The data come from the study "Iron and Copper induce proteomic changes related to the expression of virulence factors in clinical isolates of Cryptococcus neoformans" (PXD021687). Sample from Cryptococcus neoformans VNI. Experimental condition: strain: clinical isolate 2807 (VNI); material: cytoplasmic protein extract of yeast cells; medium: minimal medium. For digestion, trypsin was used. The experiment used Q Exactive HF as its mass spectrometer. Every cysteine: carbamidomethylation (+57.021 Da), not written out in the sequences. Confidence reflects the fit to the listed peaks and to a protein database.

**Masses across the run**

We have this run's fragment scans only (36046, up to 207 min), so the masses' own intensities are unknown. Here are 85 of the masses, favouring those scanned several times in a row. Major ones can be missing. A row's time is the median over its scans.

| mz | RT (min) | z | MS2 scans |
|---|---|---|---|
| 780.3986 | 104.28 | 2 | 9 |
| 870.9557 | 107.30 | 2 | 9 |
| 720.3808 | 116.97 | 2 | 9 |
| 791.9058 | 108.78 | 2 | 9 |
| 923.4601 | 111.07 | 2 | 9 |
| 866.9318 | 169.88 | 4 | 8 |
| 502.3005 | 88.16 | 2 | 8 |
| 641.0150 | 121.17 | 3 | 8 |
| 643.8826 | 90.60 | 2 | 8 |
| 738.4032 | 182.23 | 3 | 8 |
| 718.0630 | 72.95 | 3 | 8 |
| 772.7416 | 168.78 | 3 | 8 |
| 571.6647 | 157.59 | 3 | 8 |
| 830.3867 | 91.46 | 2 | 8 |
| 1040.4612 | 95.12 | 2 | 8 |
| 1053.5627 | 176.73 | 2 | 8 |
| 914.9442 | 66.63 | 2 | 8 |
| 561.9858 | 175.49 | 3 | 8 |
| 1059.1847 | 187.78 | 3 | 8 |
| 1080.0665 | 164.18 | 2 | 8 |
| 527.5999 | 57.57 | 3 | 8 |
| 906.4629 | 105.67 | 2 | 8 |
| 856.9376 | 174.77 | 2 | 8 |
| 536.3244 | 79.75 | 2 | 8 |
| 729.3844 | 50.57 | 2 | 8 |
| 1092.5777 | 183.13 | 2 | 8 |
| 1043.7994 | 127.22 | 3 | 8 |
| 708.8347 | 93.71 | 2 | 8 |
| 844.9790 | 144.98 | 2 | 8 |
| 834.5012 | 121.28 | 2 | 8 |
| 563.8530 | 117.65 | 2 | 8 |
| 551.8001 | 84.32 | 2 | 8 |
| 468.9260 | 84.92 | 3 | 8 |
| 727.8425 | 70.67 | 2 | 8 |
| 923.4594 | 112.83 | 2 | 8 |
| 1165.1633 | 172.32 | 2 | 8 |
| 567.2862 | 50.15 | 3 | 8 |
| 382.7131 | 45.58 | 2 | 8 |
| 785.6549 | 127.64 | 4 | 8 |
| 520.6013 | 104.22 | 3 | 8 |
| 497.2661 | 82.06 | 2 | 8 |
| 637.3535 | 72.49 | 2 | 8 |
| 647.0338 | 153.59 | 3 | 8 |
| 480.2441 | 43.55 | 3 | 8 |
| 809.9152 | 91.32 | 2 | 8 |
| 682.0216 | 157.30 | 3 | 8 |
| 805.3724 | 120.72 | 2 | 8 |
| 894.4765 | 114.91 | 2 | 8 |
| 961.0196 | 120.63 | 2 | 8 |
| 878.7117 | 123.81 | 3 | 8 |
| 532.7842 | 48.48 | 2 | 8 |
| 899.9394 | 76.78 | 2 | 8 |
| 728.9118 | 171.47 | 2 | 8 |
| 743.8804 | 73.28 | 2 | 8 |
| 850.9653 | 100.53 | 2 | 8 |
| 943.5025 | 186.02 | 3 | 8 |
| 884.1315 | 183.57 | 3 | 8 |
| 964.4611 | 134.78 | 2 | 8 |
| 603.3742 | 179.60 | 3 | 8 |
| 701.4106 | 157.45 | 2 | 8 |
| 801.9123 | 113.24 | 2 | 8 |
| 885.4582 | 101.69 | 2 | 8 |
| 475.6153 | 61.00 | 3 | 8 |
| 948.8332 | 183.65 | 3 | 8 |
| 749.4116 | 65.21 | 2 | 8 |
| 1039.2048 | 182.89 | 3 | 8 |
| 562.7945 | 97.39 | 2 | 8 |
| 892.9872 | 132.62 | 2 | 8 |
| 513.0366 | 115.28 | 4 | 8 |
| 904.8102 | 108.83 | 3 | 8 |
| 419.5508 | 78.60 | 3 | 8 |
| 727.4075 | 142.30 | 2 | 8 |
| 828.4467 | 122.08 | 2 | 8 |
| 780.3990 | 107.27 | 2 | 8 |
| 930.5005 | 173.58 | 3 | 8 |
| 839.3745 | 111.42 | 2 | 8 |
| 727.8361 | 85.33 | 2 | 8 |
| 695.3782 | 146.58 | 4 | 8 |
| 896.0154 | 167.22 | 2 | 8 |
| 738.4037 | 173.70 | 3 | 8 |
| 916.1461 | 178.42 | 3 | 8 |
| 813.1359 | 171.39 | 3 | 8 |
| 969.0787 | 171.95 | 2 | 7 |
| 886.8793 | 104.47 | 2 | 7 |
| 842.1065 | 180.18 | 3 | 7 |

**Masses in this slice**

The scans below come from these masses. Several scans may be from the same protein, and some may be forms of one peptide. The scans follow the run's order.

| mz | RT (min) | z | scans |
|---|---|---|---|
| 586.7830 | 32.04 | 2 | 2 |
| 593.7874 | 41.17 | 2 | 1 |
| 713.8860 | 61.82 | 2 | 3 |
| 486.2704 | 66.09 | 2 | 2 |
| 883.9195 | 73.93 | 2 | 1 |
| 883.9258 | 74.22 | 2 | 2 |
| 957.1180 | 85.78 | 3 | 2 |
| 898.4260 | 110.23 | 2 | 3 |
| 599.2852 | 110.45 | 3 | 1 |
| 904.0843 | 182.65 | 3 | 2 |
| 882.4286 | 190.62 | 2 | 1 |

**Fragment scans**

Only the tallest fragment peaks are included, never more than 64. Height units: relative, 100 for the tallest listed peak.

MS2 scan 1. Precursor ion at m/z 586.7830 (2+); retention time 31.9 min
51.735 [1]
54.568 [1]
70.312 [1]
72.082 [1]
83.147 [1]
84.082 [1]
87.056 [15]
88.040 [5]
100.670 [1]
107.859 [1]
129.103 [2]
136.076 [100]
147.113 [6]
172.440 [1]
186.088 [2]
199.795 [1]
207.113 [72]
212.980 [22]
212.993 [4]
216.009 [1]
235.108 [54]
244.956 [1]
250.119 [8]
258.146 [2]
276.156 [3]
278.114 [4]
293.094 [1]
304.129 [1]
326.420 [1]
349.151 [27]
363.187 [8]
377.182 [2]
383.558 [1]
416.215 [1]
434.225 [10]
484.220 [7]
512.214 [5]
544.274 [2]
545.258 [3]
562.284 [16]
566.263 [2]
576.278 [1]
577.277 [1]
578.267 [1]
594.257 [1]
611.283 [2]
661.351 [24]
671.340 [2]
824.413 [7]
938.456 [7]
Candidate sequences: {"YANYVQASEK": 0.99}
Protein: Heat shock 70kDa protein 4 (CNAG_06208, J9W2T4)
Peaks accounted for: 72.082 immonium V, 84.082 immonium K-NH3, 87.056 immonium N, 129.103 y1-H2O, 136.076 immonium Y, 147.113 y1, 186.088 AN internal, 207.113 a2, 235.108 b2, 250.119 NY-CO internal, 258.146 y2-H2O, 276.156 y2, 278.114 NY internal, 349.151 b3, 363.187 y3, 377.182 NYV internal, 416.215 y4-H2O, 434.225 y4, 484.220 a4, 512.214 b4, 544.274 y5-H2O, 545.258 y5-NH3, 562.284 y5, 578.267 precursor-NH3^2, 594.257 b5-NH3, 611.283 b5, 661.351 y6, 824.413 y7, 938.456 y8

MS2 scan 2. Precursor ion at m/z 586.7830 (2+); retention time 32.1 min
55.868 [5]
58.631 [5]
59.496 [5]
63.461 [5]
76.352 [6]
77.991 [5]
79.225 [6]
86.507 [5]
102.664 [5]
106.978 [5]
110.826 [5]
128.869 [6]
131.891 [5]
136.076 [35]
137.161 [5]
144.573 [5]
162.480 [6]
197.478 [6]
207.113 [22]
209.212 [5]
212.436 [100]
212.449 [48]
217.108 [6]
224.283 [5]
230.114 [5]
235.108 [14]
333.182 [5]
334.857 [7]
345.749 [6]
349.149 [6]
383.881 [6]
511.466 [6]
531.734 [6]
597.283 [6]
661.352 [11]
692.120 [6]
Same precursor as scan 1 and at about the same time. The peaks in common include scan 1's b2, b3 and y6.
Candidate sequences: {"YANYVQASEK": 0.90}
Protein: Heat shock 70kDa protein 4 (CNAG_06208, J9W2T4)
Peaks accounted for: 136.076 immonium Y, 207.113 a2, 235.108 b2, 349.149 b3, 661.352 y6

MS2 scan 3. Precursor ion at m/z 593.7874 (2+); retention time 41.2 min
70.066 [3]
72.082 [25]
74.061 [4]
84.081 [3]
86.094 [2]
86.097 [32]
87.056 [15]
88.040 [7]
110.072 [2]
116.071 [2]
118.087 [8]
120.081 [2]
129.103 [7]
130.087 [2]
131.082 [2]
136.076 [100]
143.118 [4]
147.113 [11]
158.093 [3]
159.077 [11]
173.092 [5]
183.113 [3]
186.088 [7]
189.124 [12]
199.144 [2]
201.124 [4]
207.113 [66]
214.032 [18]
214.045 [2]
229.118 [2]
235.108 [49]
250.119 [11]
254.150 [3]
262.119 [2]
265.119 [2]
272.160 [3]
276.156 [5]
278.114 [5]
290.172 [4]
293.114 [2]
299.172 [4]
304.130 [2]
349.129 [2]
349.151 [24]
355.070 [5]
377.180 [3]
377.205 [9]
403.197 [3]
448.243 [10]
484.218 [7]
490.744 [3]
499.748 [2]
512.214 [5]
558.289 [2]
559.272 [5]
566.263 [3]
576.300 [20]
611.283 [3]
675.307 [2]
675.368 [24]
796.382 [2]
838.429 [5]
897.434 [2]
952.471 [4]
Compared with scan 1, this peptide measures about 14.01 Da heavier. The peaks in common include that scan's b2, b3, b4, b5 and y1. Shifted by that mass: scan 1's y2 to 290.172, y3 to 377.205, y4 to 448.243, y5 to 576.300, y6 to 675.368.
Candidate sequences: {"YANYVQASE[Methyl]K": 0.90}
Protein: Heat shock 70kDa protein 4 (CNAG_06208, J9W2T4)
Peaks accounted for: 72.082 immonium V, 84.081 immonium K-NH3, 87.056 immonium N, 129.103 y1-H2O, 130.087 y1-NH3, 131.082 AS-CO internal, 136.076 immonium Y, 147.113 y1, 158.093 AN-CO internal, 159.077 AS internal, 186.088 AN internal, 207.113 a2, 235.108 b2, 250.119 NY-CO internal, 272.160 y2-H2O, 278.114 NY internal, 290.172 y2, 299.172 VQA internal, 349.151 b3, 377.180 NYV internal, 377.205 y3, 448.243 y4, 484.218 a4, 512.214 b4, 558.289 y5-H2O, 559.272 y5-NH3, 576.300 y5, 611.283 b5, 675.368 y6, 838.429 y7, 952.471 y8

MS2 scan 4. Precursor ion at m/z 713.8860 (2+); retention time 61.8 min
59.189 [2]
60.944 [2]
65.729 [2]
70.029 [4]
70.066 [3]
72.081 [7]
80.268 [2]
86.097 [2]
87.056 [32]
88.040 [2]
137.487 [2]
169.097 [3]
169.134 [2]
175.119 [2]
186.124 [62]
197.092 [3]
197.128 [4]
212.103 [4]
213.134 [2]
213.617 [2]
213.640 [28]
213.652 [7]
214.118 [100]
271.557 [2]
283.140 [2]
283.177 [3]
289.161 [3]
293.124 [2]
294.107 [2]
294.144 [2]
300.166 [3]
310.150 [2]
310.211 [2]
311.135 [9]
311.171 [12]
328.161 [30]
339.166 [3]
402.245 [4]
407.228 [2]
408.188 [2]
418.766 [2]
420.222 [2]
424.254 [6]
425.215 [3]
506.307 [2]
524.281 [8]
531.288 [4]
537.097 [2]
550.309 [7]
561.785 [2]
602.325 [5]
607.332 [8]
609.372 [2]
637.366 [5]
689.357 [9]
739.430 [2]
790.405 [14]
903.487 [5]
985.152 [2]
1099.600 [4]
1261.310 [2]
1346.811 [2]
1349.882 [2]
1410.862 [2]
Candidate sequences: {"NVNPVITSAEINR": 0.99}
Protein: Heat shock 70kDa protein 4 (CNAG_06208, J9W2T4)
Peaks accounted for: 70.066 immonium P, 72.081 immonium V, 86.097 immonium L/I, 87.056 a1, 169.134 PV-CO internal, 175.119 y1, 186.124 a2, 197.092 b2-NH3, 197.128 PV internal, 212.103 NP internal, 214.118 b2, 289.161 y2, 300.166 a3, 310.150 b3-H2O, 310.211 PVI internal, 311.135 b3-NH3, 311.171 VNP internal, 328.161 b3, 402.245 y3, 408.188 b4-NH3, 424.254 NPVI internal, 425.215 b4, 524.281 b5, 531.288 y4, 550.309 y10^2, 602.325 y5, 607.332 y11^2, 609.372 a6, 637.366 b6, 689.357 y6, 790.405 y7, 903.487 y8, 1099.600 y10

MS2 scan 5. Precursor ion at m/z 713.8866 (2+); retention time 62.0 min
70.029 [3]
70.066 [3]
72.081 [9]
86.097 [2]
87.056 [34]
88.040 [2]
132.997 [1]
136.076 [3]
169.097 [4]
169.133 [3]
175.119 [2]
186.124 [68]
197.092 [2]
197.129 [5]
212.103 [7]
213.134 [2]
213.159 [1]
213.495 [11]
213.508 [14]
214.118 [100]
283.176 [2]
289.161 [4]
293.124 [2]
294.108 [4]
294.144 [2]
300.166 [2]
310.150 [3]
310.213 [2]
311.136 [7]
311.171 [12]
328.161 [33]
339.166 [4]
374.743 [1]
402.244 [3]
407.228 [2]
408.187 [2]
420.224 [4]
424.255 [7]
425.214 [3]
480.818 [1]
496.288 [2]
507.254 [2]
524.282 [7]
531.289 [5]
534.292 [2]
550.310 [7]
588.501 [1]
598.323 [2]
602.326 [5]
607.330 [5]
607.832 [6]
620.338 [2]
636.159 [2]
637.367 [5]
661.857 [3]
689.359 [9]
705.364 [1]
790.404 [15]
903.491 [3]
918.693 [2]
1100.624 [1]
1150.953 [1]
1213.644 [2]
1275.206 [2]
Same precursor as scan 4 and at about the same time. Recurring here: scan 4's y3, y4, y5, y6, y7, y8, y10^2 and y11^2.
Candidate sequences: {"NVNPVITSAEINR": 0.99}
Protein: Heat shock 70kDa protein 4 (CNAG_06208, J9W2T4)
Peaks accounted for: 70.066 immonium P, 72.081 immonium V, 86.097 immonium L/I, 87.056 a1, 169.133 PV-CO internal, 175.119 y1, 186.124 a2, 197.092 b2-NH3, 197.129 PV internal, 212.103 NP internal, 213.159 VI internal, 214.118 b2, 289.161 y2, 300.166 a3, 310.150 b3-H2O, 310.213 PVI internal, 311.136 b3-NH3, 311.171 VNP internal, 328.161 b3, 402.244 y3, 408.187 b4-NH3, 424.255 NPVI internal, 425.214 b4, 496.288 a5, 507.254 b5-NH3, 524.282 b5, 531.289 y4, 550.310 y10^2, 598.323 y11-H2O^2, 602.326 y5, 607.330 y11^2, 607.832 y11^2+i, 620.338 b6-NH3, 637.367 b6, 689.359 y6, 790.404 y7, 903.491 y8, 1213.644 y11

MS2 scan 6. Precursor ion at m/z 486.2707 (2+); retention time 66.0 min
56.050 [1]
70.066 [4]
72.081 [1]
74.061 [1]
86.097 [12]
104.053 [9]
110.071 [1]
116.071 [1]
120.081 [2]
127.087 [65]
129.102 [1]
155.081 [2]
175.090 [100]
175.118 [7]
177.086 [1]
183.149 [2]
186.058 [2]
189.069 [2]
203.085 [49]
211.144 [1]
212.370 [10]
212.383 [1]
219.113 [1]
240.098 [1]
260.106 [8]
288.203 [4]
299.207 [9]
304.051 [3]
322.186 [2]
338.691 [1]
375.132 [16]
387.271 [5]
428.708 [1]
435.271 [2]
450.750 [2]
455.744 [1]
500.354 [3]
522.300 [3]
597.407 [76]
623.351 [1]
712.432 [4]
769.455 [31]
Candidate sequences: {"AMGDPIVLR": 0.99}
Protein: Heat shock 70kDa protein 4 (CNAG_06208, J9W2T4)
Peaks accounted for: 70.066 immonium P, 72.081 immonium V, 86.097 immonium L/I, 104.053 immonium M, 175.090 a2, 175.118 y1, 183.149 PI-CO internal, 189.069 MG internal, 203.085 b2, 211.144 PI internal, 260.106 b3, 288.203 y2, 299.207 y5^2, 375.132 b4, 387.271 y3, 450.750 y8^2, 500.354 y4, 597.407 y5, 712.432 y6, 769.455 y7

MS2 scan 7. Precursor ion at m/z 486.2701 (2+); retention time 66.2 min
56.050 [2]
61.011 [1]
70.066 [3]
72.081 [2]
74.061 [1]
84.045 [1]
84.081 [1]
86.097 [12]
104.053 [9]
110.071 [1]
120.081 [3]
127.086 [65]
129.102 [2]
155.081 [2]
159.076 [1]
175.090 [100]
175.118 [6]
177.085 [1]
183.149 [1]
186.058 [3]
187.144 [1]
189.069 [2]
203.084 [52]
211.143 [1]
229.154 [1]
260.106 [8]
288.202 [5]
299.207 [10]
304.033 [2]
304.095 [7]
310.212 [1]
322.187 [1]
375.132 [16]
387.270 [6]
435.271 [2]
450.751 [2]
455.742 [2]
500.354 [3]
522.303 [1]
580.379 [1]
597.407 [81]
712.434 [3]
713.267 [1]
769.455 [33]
The same precursor as scan 6 and at about the same time. Recurring here: scan 6's y2, y3, y4, y5, y5^2, y6, y7 and y8^2.
Candidate sequences: {"AMGDPIVLR": 0.99}
Protein: Heat shock 70kDa protein 4 (CNAG_06208, J9W2T4)
Peaks accounted for: 70.066 immonium P, 72.081 immonium V, 86.097 immonium L/I, 104.053 immonium M, 175.090 a2, 175.118 y1, 183.149 PI-CO internal, 189.069 MG internal, 203.084 b2, 211.143 PI internal, 260.106 b3, 288.202 y2, 299.207 y5^2, 304.095 MGD internal, 310.212 PIV internal, 375.132 b4, 387.270 y3, 450.751 y8^2, 500.354 y4, 580.379 y5-NH3, 597.407 y5, 712.434 y6, 769.455 y7

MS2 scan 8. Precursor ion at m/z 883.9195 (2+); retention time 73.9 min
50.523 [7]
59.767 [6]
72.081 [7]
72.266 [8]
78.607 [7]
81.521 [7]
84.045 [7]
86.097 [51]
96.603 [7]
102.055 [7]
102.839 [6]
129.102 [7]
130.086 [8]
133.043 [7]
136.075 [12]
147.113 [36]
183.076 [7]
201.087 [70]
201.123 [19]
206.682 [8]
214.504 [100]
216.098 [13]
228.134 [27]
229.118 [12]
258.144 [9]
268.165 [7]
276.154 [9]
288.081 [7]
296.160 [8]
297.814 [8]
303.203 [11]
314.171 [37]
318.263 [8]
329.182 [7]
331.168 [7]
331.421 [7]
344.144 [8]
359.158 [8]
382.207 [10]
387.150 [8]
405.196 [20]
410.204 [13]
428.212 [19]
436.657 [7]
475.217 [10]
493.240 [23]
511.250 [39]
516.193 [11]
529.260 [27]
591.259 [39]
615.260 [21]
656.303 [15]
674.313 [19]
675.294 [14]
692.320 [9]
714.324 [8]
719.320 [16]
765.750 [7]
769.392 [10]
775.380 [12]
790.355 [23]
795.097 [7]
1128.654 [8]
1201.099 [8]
Candidate sequences: {"EALNTYLTAAQGEEEK": 0.90}
Protein: Heat shock 70kDa protein 4 (CNAG_06208, J9W2T4)
Peaks accounted for: 84.045 immonium E-H2O, 86.097 immonium L/I, 102.055 a1, 129.102 y1-H2O, 130.086 y1-NH3, 136.075 immonium Y, 147.113 y1, 183.076 b2-H2O, 201.087 b2, 216.098 NT internal, 228.134 LN internal, 258.144 y2-H2O, 276.154 y2, 296.160 b3-H2O, 314.171 b3, 329.182 LNT internal, 405.196 y3, 410.204 b4-H2O, 428.212 b4, 511.250 b5-H2O, 529.260 b5, 591.259 y5, 674.313 b6-H2O, 675.294 b6-NH3, 692.320 b6, 719.320 y6, 775.380 y14-NH3^2, 790.355 y7

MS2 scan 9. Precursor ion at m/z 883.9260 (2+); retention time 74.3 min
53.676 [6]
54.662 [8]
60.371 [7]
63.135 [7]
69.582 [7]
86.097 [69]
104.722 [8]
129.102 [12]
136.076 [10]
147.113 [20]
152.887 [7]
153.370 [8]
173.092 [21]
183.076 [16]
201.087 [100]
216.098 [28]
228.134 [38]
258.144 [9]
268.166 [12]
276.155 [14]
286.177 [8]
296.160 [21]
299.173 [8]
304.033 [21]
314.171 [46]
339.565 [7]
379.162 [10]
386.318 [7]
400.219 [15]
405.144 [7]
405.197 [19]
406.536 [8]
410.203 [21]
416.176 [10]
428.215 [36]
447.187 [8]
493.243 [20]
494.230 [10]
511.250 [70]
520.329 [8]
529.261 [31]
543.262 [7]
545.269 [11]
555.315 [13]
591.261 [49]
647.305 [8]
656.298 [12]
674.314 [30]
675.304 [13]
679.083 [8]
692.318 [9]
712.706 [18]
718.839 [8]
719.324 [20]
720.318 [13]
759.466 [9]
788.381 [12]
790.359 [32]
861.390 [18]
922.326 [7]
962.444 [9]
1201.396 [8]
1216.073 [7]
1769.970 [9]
The same precursor as scan 8 and at about the same time. Shared peaks include scan 8's b5, b6, y1, y2, y3, y5, y6 and y7.
Candidate sequences: {"EALNTYLTAAQGEEEK": 0.99}
Protein: Heat shock 70kDa protein 4 (CNAG_06208, J9W2T4)
Peaks accounted for: 86.097 immonium L/I, 129.102 y1-H2O, 136.076 immonium Y, 147.113 y1, 173.092 a2, 183.076 b2-H2O, 201.087 b2, 216.098 NT internal, 228.134 LN internal, 258.144 y2-H2O, 276.155 y2, 286.177 a3, 296.160 b3-H2O, 299.173 ALN internal, 314.171 b3, 379.162 NTY internal, 400.219 a4, 405.197 y3, 410.203 b4-H2O, 428.215 b4, 511.250 b5-H2O, 529.261 b5, 591.261 y5, 674.314 b6-H2O, 675.304 b6-NH3, 692.318 b6, 719.324 y6, 788.381 b7-NH3, 790.359 y7, 861.390 y8, 962.444 y9

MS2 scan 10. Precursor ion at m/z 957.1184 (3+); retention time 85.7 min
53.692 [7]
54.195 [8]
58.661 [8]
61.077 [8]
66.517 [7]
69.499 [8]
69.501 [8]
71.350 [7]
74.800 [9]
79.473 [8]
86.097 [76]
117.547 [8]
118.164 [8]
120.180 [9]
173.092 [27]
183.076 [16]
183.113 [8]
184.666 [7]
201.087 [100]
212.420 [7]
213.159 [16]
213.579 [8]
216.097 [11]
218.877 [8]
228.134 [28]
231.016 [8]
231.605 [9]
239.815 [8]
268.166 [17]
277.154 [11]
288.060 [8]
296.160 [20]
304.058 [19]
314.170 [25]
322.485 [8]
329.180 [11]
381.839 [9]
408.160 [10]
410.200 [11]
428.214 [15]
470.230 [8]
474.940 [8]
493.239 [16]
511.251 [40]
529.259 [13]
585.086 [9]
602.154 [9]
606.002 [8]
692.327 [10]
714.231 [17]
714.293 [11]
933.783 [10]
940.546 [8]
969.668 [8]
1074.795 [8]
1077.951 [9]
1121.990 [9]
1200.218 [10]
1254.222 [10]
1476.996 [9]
Relative to scan 9, the neutral mass is about 1102.50 Da heavier. The peaks in common include scan 9's b2, b3, b4, b5 and b6.
Candidate sequences: {"EALNTYLTAAQGEEEKYSHIEESEK": 0.60}
Protein: Heat shock 70kDa protein 4 (CNAG_06208, J9W2T4), if the peptide is right
Peaks accounted for: 86.097 immonium L/I, 173.092 a2, 183.076 b2-H2O, 201.087 b2, 216.097 NT internal, 228.134 LN internal, 277.154 YL internal, 296.160 b3-H2O, 314.170 b3, 329.180 LNT internal, 410.200 b4-H2O, 428.214 b4, 511.251 b5-H2O, 529.259 b5, 692.327 b6

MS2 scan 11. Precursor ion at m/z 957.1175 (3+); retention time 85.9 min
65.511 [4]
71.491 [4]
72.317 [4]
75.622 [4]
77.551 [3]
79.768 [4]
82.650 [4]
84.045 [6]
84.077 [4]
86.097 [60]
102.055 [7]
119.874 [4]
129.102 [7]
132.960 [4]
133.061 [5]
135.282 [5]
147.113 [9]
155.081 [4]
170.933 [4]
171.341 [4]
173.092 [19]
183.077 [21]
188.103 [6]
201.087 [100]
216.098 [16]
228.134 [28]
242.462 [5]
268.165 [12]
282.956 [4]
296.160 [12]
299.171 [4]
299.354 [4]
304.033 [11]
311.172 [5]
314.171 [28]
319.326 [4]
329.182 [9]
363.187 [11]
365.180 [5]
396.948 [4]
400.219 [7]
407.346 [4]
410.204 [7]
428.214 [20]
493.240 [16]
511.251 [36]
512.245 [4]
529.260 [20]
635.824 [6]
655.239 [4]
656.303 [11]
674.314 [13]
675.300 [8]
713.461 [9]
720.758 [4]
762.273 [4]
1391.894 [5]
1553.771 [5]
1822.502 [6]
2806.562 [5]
Relative to scan 9, the neutral mass is about 1102.49 Da heavier. Recurring here: scan 9's b2, b3, b4, b5 and y1.
Candidate sequences: {"EALNTYLTAAQGEEEKYSHIEESEK": 0.90}
Protein: Heat shock 70kDa protein 4 (CNAG_06208, J9W2T4)
Peaks accounted for: 84.045 immonium E-H2O, 86.097 immonium L/I, 102.055 a1, 129.102 y1-H2O, 147.113 y1, 173.092 a2, 183.077 b2-H2O, 188.103 NT-CO internal, 201.087 b2, 216.098 NT internal, 228.134 LN internal, 296.160 b3-H2O, 299.171 ALN internal, 311.172 LNT-H2O internal, 314.171 b3, 329.182 LNT internal, 363.187 y3, 400.219 a4, 410.204 b4-H2O, 428.214 b4, 511.251 b5-H2O, 529.260 b5, 674.314 b6-H2O, 675.300 b6-NH3

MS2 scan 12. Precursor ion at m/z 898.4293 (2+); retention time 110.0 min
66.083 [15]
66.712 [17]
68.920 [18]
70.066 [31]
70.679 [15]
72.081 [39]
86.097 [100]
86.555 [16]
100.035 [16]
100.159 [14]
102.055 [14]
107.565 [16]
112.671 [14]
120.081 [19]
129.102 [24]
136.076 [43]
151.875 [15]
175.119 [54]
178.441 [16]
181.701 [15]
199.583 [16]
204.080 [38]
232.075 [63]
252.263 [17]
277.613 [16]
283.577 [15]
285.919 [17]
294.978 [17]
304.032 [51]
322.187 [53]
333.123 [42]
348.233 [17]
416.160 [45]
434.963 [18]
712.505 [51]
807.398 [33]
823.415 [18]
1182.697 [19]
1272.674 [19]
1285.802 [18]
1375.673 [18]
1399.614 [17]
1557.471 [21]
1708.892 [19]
Candidate sequences: {"CATTQQWLEDQLFR": 0.90}
Protein: Heat shock 70kDa protein 4 (CNAG_06208, J9W2T4)
Peaks accounted for: 86.097 immonium L/I, 102.055 immonium E, 120.081 immonium F, 175.119 y1, 204.080 a2, 232.075 b2, 322.187 y2, 333.123 b3, 416.160 b4-H2O, 807.398 y6

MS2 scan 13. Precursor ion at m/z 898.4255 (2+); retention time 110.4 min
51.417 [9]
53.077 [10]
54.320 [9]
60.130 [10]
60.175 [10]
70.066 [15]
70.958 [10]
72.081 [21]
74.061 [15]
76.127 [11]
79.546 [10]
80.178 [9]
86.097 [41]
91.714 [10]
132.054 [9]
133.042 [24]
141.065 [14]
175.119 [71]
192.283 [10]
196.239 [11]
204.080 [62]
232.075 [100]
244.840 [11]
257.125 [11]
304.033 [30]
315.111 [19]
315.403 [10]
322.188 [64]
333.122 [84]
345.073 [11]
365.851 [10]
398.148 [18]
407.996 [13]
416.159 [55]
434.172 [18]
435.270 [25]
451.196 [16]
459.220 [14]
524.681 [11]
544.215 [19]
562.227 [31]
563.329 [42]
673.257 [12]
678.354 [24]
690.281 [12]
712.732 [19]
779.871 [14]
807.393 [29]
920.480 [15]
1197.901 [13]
Same precursor as scan 12 and at about the same time. Recurring here: that scan's b2, b3, y1, y2 and y6.
Candidate sequences: {"CATTQQWLEDQLFR": 0.99}
Protein: Heat shock 70kDa protein 4 (CNAG_06208, J9W2T4)
Peaks accounted for: 74.061 immonium T, 86.097 immonium L/I, 133.042 a1, 175.119 y1, 204.080 a2, 232.075 b2, 257.125 QQ internal, 315.111 b3-H2O, 322.188 y2, 333.122 b3, 416.159 b4-H2O, 434.172 b4, 435.270 y3, 459.220 TTQQ internal, 544.215 b5-H2O, 562.227 b5, 563.329 y4, 673.257 b6-NH3, 678.354 y5, 690.281 b6, 807.393 y6, 920.480 y7

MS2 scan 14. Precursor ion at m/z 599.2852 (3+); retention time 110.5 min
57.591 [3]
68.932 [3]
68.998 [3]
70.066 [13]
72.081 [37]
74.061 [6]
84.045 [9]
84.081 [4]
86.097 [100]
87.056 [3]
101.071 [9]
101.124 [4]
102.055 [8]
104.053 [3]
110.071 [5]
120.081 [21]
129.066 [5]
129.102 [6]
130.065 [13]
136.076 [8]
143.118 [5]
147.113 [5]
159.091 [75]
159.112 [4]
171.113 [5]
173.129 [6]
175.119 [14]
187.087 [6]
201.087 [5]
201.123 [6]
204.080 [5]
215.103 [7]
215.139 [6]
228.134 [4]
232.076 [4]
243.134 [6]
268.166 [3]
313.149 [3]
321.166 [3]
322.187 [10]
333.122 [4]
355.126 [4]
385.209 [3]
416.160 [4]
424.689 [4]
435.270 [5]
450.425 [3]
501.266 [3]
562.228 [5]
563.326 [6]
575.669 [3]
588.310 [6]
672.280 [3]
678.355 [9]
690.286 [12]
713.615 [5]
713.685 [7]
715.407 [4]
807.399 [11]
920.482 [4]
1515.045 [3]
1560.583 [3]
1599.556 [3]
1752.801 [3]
The same neutral mass as scan 13, in a different charge state and at about the same time. The peaks in common include that scan's b6, y1, y2, y3, y4, y5, y6 and y7.
Candidate sequences: {"CATTQQWLEDQLFR": 0.99}
Protein: Heat shock 70kDa protein 4 (CNAG_06208, J9W2T4)
Peaks accounted for: 74.061 immonium T, 84.045 immonium E-H2O, 86.097 immonium L/I, 101.071 immonium Q, 102.055 immonium E, 120.081 immonium F, 159.091 immonium W, 175.119 y1, 204.080 a2, 215.139 LE-CO internal, 232.076 b2, 243.134 LE internal, 322.187 y2, 333.122 b3, 416.160 b4-H2O, 435.270 y3, 562.228 b5, 563.326 y4, 672.280 b6-H2O, 678.355 y5, 690.286 b6, 807.399 y6, 920.482 y7

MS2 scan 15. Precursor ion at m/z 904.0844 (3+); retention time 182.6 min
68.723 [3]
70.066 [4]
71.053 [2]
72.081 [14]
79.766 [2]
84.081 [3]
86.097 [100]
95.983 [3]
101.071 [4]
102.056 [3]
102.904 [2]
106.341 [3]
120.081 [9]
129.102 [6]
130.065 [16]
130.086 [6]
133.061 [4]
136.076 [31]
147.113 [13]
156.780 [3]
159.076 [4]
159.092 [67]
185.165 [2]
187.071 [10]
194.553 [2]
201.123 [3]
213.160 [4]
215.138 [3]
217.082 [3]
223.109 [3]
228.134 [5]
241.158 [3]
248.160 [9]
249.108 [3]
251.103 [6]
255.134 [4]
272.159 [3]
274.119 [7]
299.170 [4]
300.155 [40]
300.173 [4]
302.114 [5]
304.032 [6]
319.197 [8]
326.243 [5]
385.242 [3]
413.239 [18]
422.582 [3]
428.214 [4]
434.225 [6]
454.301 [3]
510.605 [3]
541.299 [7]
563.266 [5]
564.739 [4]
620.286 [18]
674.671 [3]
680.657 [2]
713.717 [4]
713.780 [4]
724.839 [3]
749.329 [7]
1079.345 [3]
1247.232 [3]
Candidate sequences: {"DALLQGLQEAEDWLYSEEGEDATK": 0.99}
Protein: Heat shock 70kDa protein 4 (CNAG_06208, J9W2T4)
Peaks accounted for: 84.081 immonium K-NH3, 86.097 immonium L/I, 101.071 immonium Q, 102.056 immonium E, 129.102 y1-H2O, 130.086 y1-NH3, 136.076 immonium Y, 147.113 y1, 159.076 a2, 159.092 immonium W, 187.071 b2, 217.082 SE internal, 223.109 YS-CO internal, 248.160 y2, 251.103 YS internal, 272.159 a3, 274.119 DW-CO internal, 299.170 LQG internal, 300.155 b3, 300.173 WL internal, 302.114 DW internal, 319.197 y3, 385.242 a4, 413.239 b4, 428.214 GLQE internal, 434.225 y4, 541.299 b5, 563.266 y5, 564.739 y10^2, 620.286 y6, 749.329 y7

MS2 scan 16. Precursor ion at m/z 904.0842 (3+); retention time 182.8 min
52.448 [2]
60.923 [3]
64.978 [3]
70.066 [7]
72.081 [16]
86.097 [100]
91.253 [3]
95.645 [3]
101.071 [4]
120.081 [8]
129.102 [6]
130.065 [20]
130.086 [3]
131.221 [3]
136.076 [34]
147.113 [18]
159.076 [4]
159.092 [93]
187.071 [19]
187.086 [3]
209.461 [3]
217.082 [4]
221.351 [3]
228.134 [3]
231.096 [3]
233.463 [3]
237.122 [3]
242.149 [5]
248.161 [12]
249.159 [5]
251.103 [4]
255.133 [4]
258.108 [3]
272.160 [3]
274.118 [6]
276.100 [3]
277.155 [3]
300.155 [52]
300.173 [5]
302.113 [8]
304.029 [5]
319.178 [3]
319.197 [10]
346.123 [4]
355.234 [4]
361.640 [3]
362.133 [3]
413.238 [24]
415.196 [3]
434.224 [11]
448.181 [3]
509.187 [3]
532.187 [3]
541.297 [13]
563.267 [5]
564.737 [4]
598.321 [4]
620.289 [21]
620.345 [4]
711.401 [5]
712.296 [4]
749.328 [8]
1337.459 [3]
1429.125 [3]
Same precursor as scan 15 and at about the same time. Recurring here: scan 15's y1, y2, y3, y4, y5, y6, y7 and y10^2.
Candidate sequences: {"DALLQGLQEAEDWLYSEEGEDATK": 0.99}
Protein: Heat shock 70kDa protein 4 (CNAG_06208, J9W2T4)
Peaks accounted for: 86.097 immonium L/I, 101.071 immonium Q, 129.102 y1-H2O, 130.086 y1-NH3, 136.076 immonium Y, 147.113 y1, 159.076 a2, 159.092 immonium W, 187.071 b2, 217.082 SE internal, 242.149 LQ internal, 248.161 y2, 249.159 LY-CO internal, 251.103 YS internal, 258.108 QE internal, 272.160 a3, 274.118 DW-CO internal, 277.155 LY internal, 300.155 b3, 300.173 WL internal, 302.113 DW internal, 319.197 y3, 346.123 SEE internal, 355.234 LLQ internal, 413.238 b4, 415.196 DWL internal, 434.224 y4, 509.187 YSEE internal, 541.297 b5, 563.267 y5, 564.737 y10^2, 598.321 b6, 620.289 y6, 711.401 b7, 749.328 y7

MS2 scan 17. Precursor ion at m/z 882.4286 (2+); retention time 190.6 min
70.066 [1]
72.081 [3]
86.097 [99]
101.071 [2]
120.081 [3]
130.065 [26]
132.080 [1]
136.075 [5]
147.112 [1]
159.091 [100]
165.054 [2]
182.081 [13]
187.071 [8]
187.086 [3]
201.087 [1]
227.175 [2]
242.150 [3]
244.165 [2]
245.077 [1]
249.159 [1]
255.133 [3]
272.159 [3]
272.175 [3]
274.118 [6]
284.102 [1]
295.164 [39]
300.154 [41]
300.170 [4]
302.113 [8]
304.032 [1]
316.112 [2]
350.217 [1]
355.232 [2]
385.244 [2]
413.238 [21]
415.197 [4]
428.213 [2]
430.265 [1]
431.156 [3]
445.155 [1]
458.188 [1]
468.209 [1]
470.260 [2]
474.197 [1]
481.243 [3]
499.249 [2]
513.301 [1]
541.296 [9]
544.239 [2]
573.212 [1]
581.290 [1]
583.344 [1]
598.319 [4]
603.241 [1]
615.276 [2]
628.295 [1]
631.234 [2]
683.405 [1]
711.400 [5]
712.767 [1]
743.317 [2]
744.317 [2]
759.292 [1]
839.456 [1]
Compared with scan 16, the neutral mass is about 946.39 Da lighter. The peaks in common include that scan's b2, b3, b4, b5, b6 and b7.
Candidate sequences: {"DALLQGLQEAEDWLY": 0.99}
Protein: Heat shock 70kDa protein 4 (CNAG_06208, J9W2T4)
Peaks accounted for: 86.097 immonium L/I, 101.071 immonium Q, 136.075 immonium Y, 159.091 immonium W, 182.081 y1, 187.071 b2, 201.087 EA internal, 227.175 LL internal, 242.150 LQ internal, 245.077 ED internal, 272.159 a3, 272.175 WL-CO internal, 274.118 DW-CO internal, 295.164 y2, 300.154 b3, 300.170 WL internal, 302.113 DW internal, 316.112 AED internal, 355.232 LLQ internal, 385.244 a4, 413.238 b4, 415.197 DWL internal, 428.213 GLQE internal, 431.156 EDW internal, 445.155 EAED internal, 458.188 QEAE internal, 481.243 y3, 513.301 a5, 541.296 b5, 544.239 EDWL internal, 581.290 b6-NH3, 598.319 b6, 683.405 a7, 711.400 b7, 839.456 b8

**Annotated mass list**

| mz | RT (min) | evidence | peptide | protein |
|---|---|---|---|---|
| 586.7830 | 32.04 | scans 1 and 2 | YANYVQASEK | Heat shock 70kDa protein 4 (J9W2T4) |
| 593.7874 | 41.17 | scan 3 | YANYVQASE[Methyl]K | Heat shock 70kDa protein 4 (J9W2T4) |
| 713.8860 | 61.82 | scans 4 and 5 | NVNPVITSAEINR | Heat shock 70kDa protein 4 (J9W2T4) |
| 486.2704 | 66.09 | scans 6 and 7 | AMGDPIVLR | Heat shock 70kDa protein 4 (J9W2T4) |
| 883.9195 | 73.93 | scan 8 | EALNTYLTAAQGEEEK | Heat shock 70kDa protein 4 (J9W2T4) |
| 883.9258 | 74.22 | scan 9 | EALNTYLTAAQGEEEK | Heat shock 70kDa protein 4 (J9W2T4) |
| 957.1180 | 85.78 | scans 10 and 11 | EALNTYLTAAQGEEEKYSHIEESEK | Heat shock 70kDa protein 4 (J9W2T4) |
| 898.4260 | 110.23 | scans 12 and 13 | CATTQQWLEDQLFR | Heat shock 70kDa protein 4 (J9W2T4) |
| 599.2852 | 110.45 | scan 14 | CATTQQWLEDQLFR | Heat shock 70kDa protein 4 (J9W2T4) |
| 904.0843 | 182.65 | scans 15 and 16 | DALLQGLQEAEDWLYSEEGEDATK | Heat shock 70kDa protein 4 (J9W2T4) |
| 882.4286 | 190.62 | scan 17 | DALLQGLQEAEDWLY | Heat shock 70kDa protein 4 (J9W2T4) |

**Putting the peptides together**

- Scans 1, 2, 3, 4, 5, 6, 7, 8, 9, 11, 12, 13, 14, 15, 16 and 17: 8 peptides of Heat shock 70kDa protein 4 (CNAG_06208, J9W2T4). These scans cover residues 591-624, 636-644, 660-684, 691-704 and 711-723 of its 773 residues. Scan 10 may belong here too.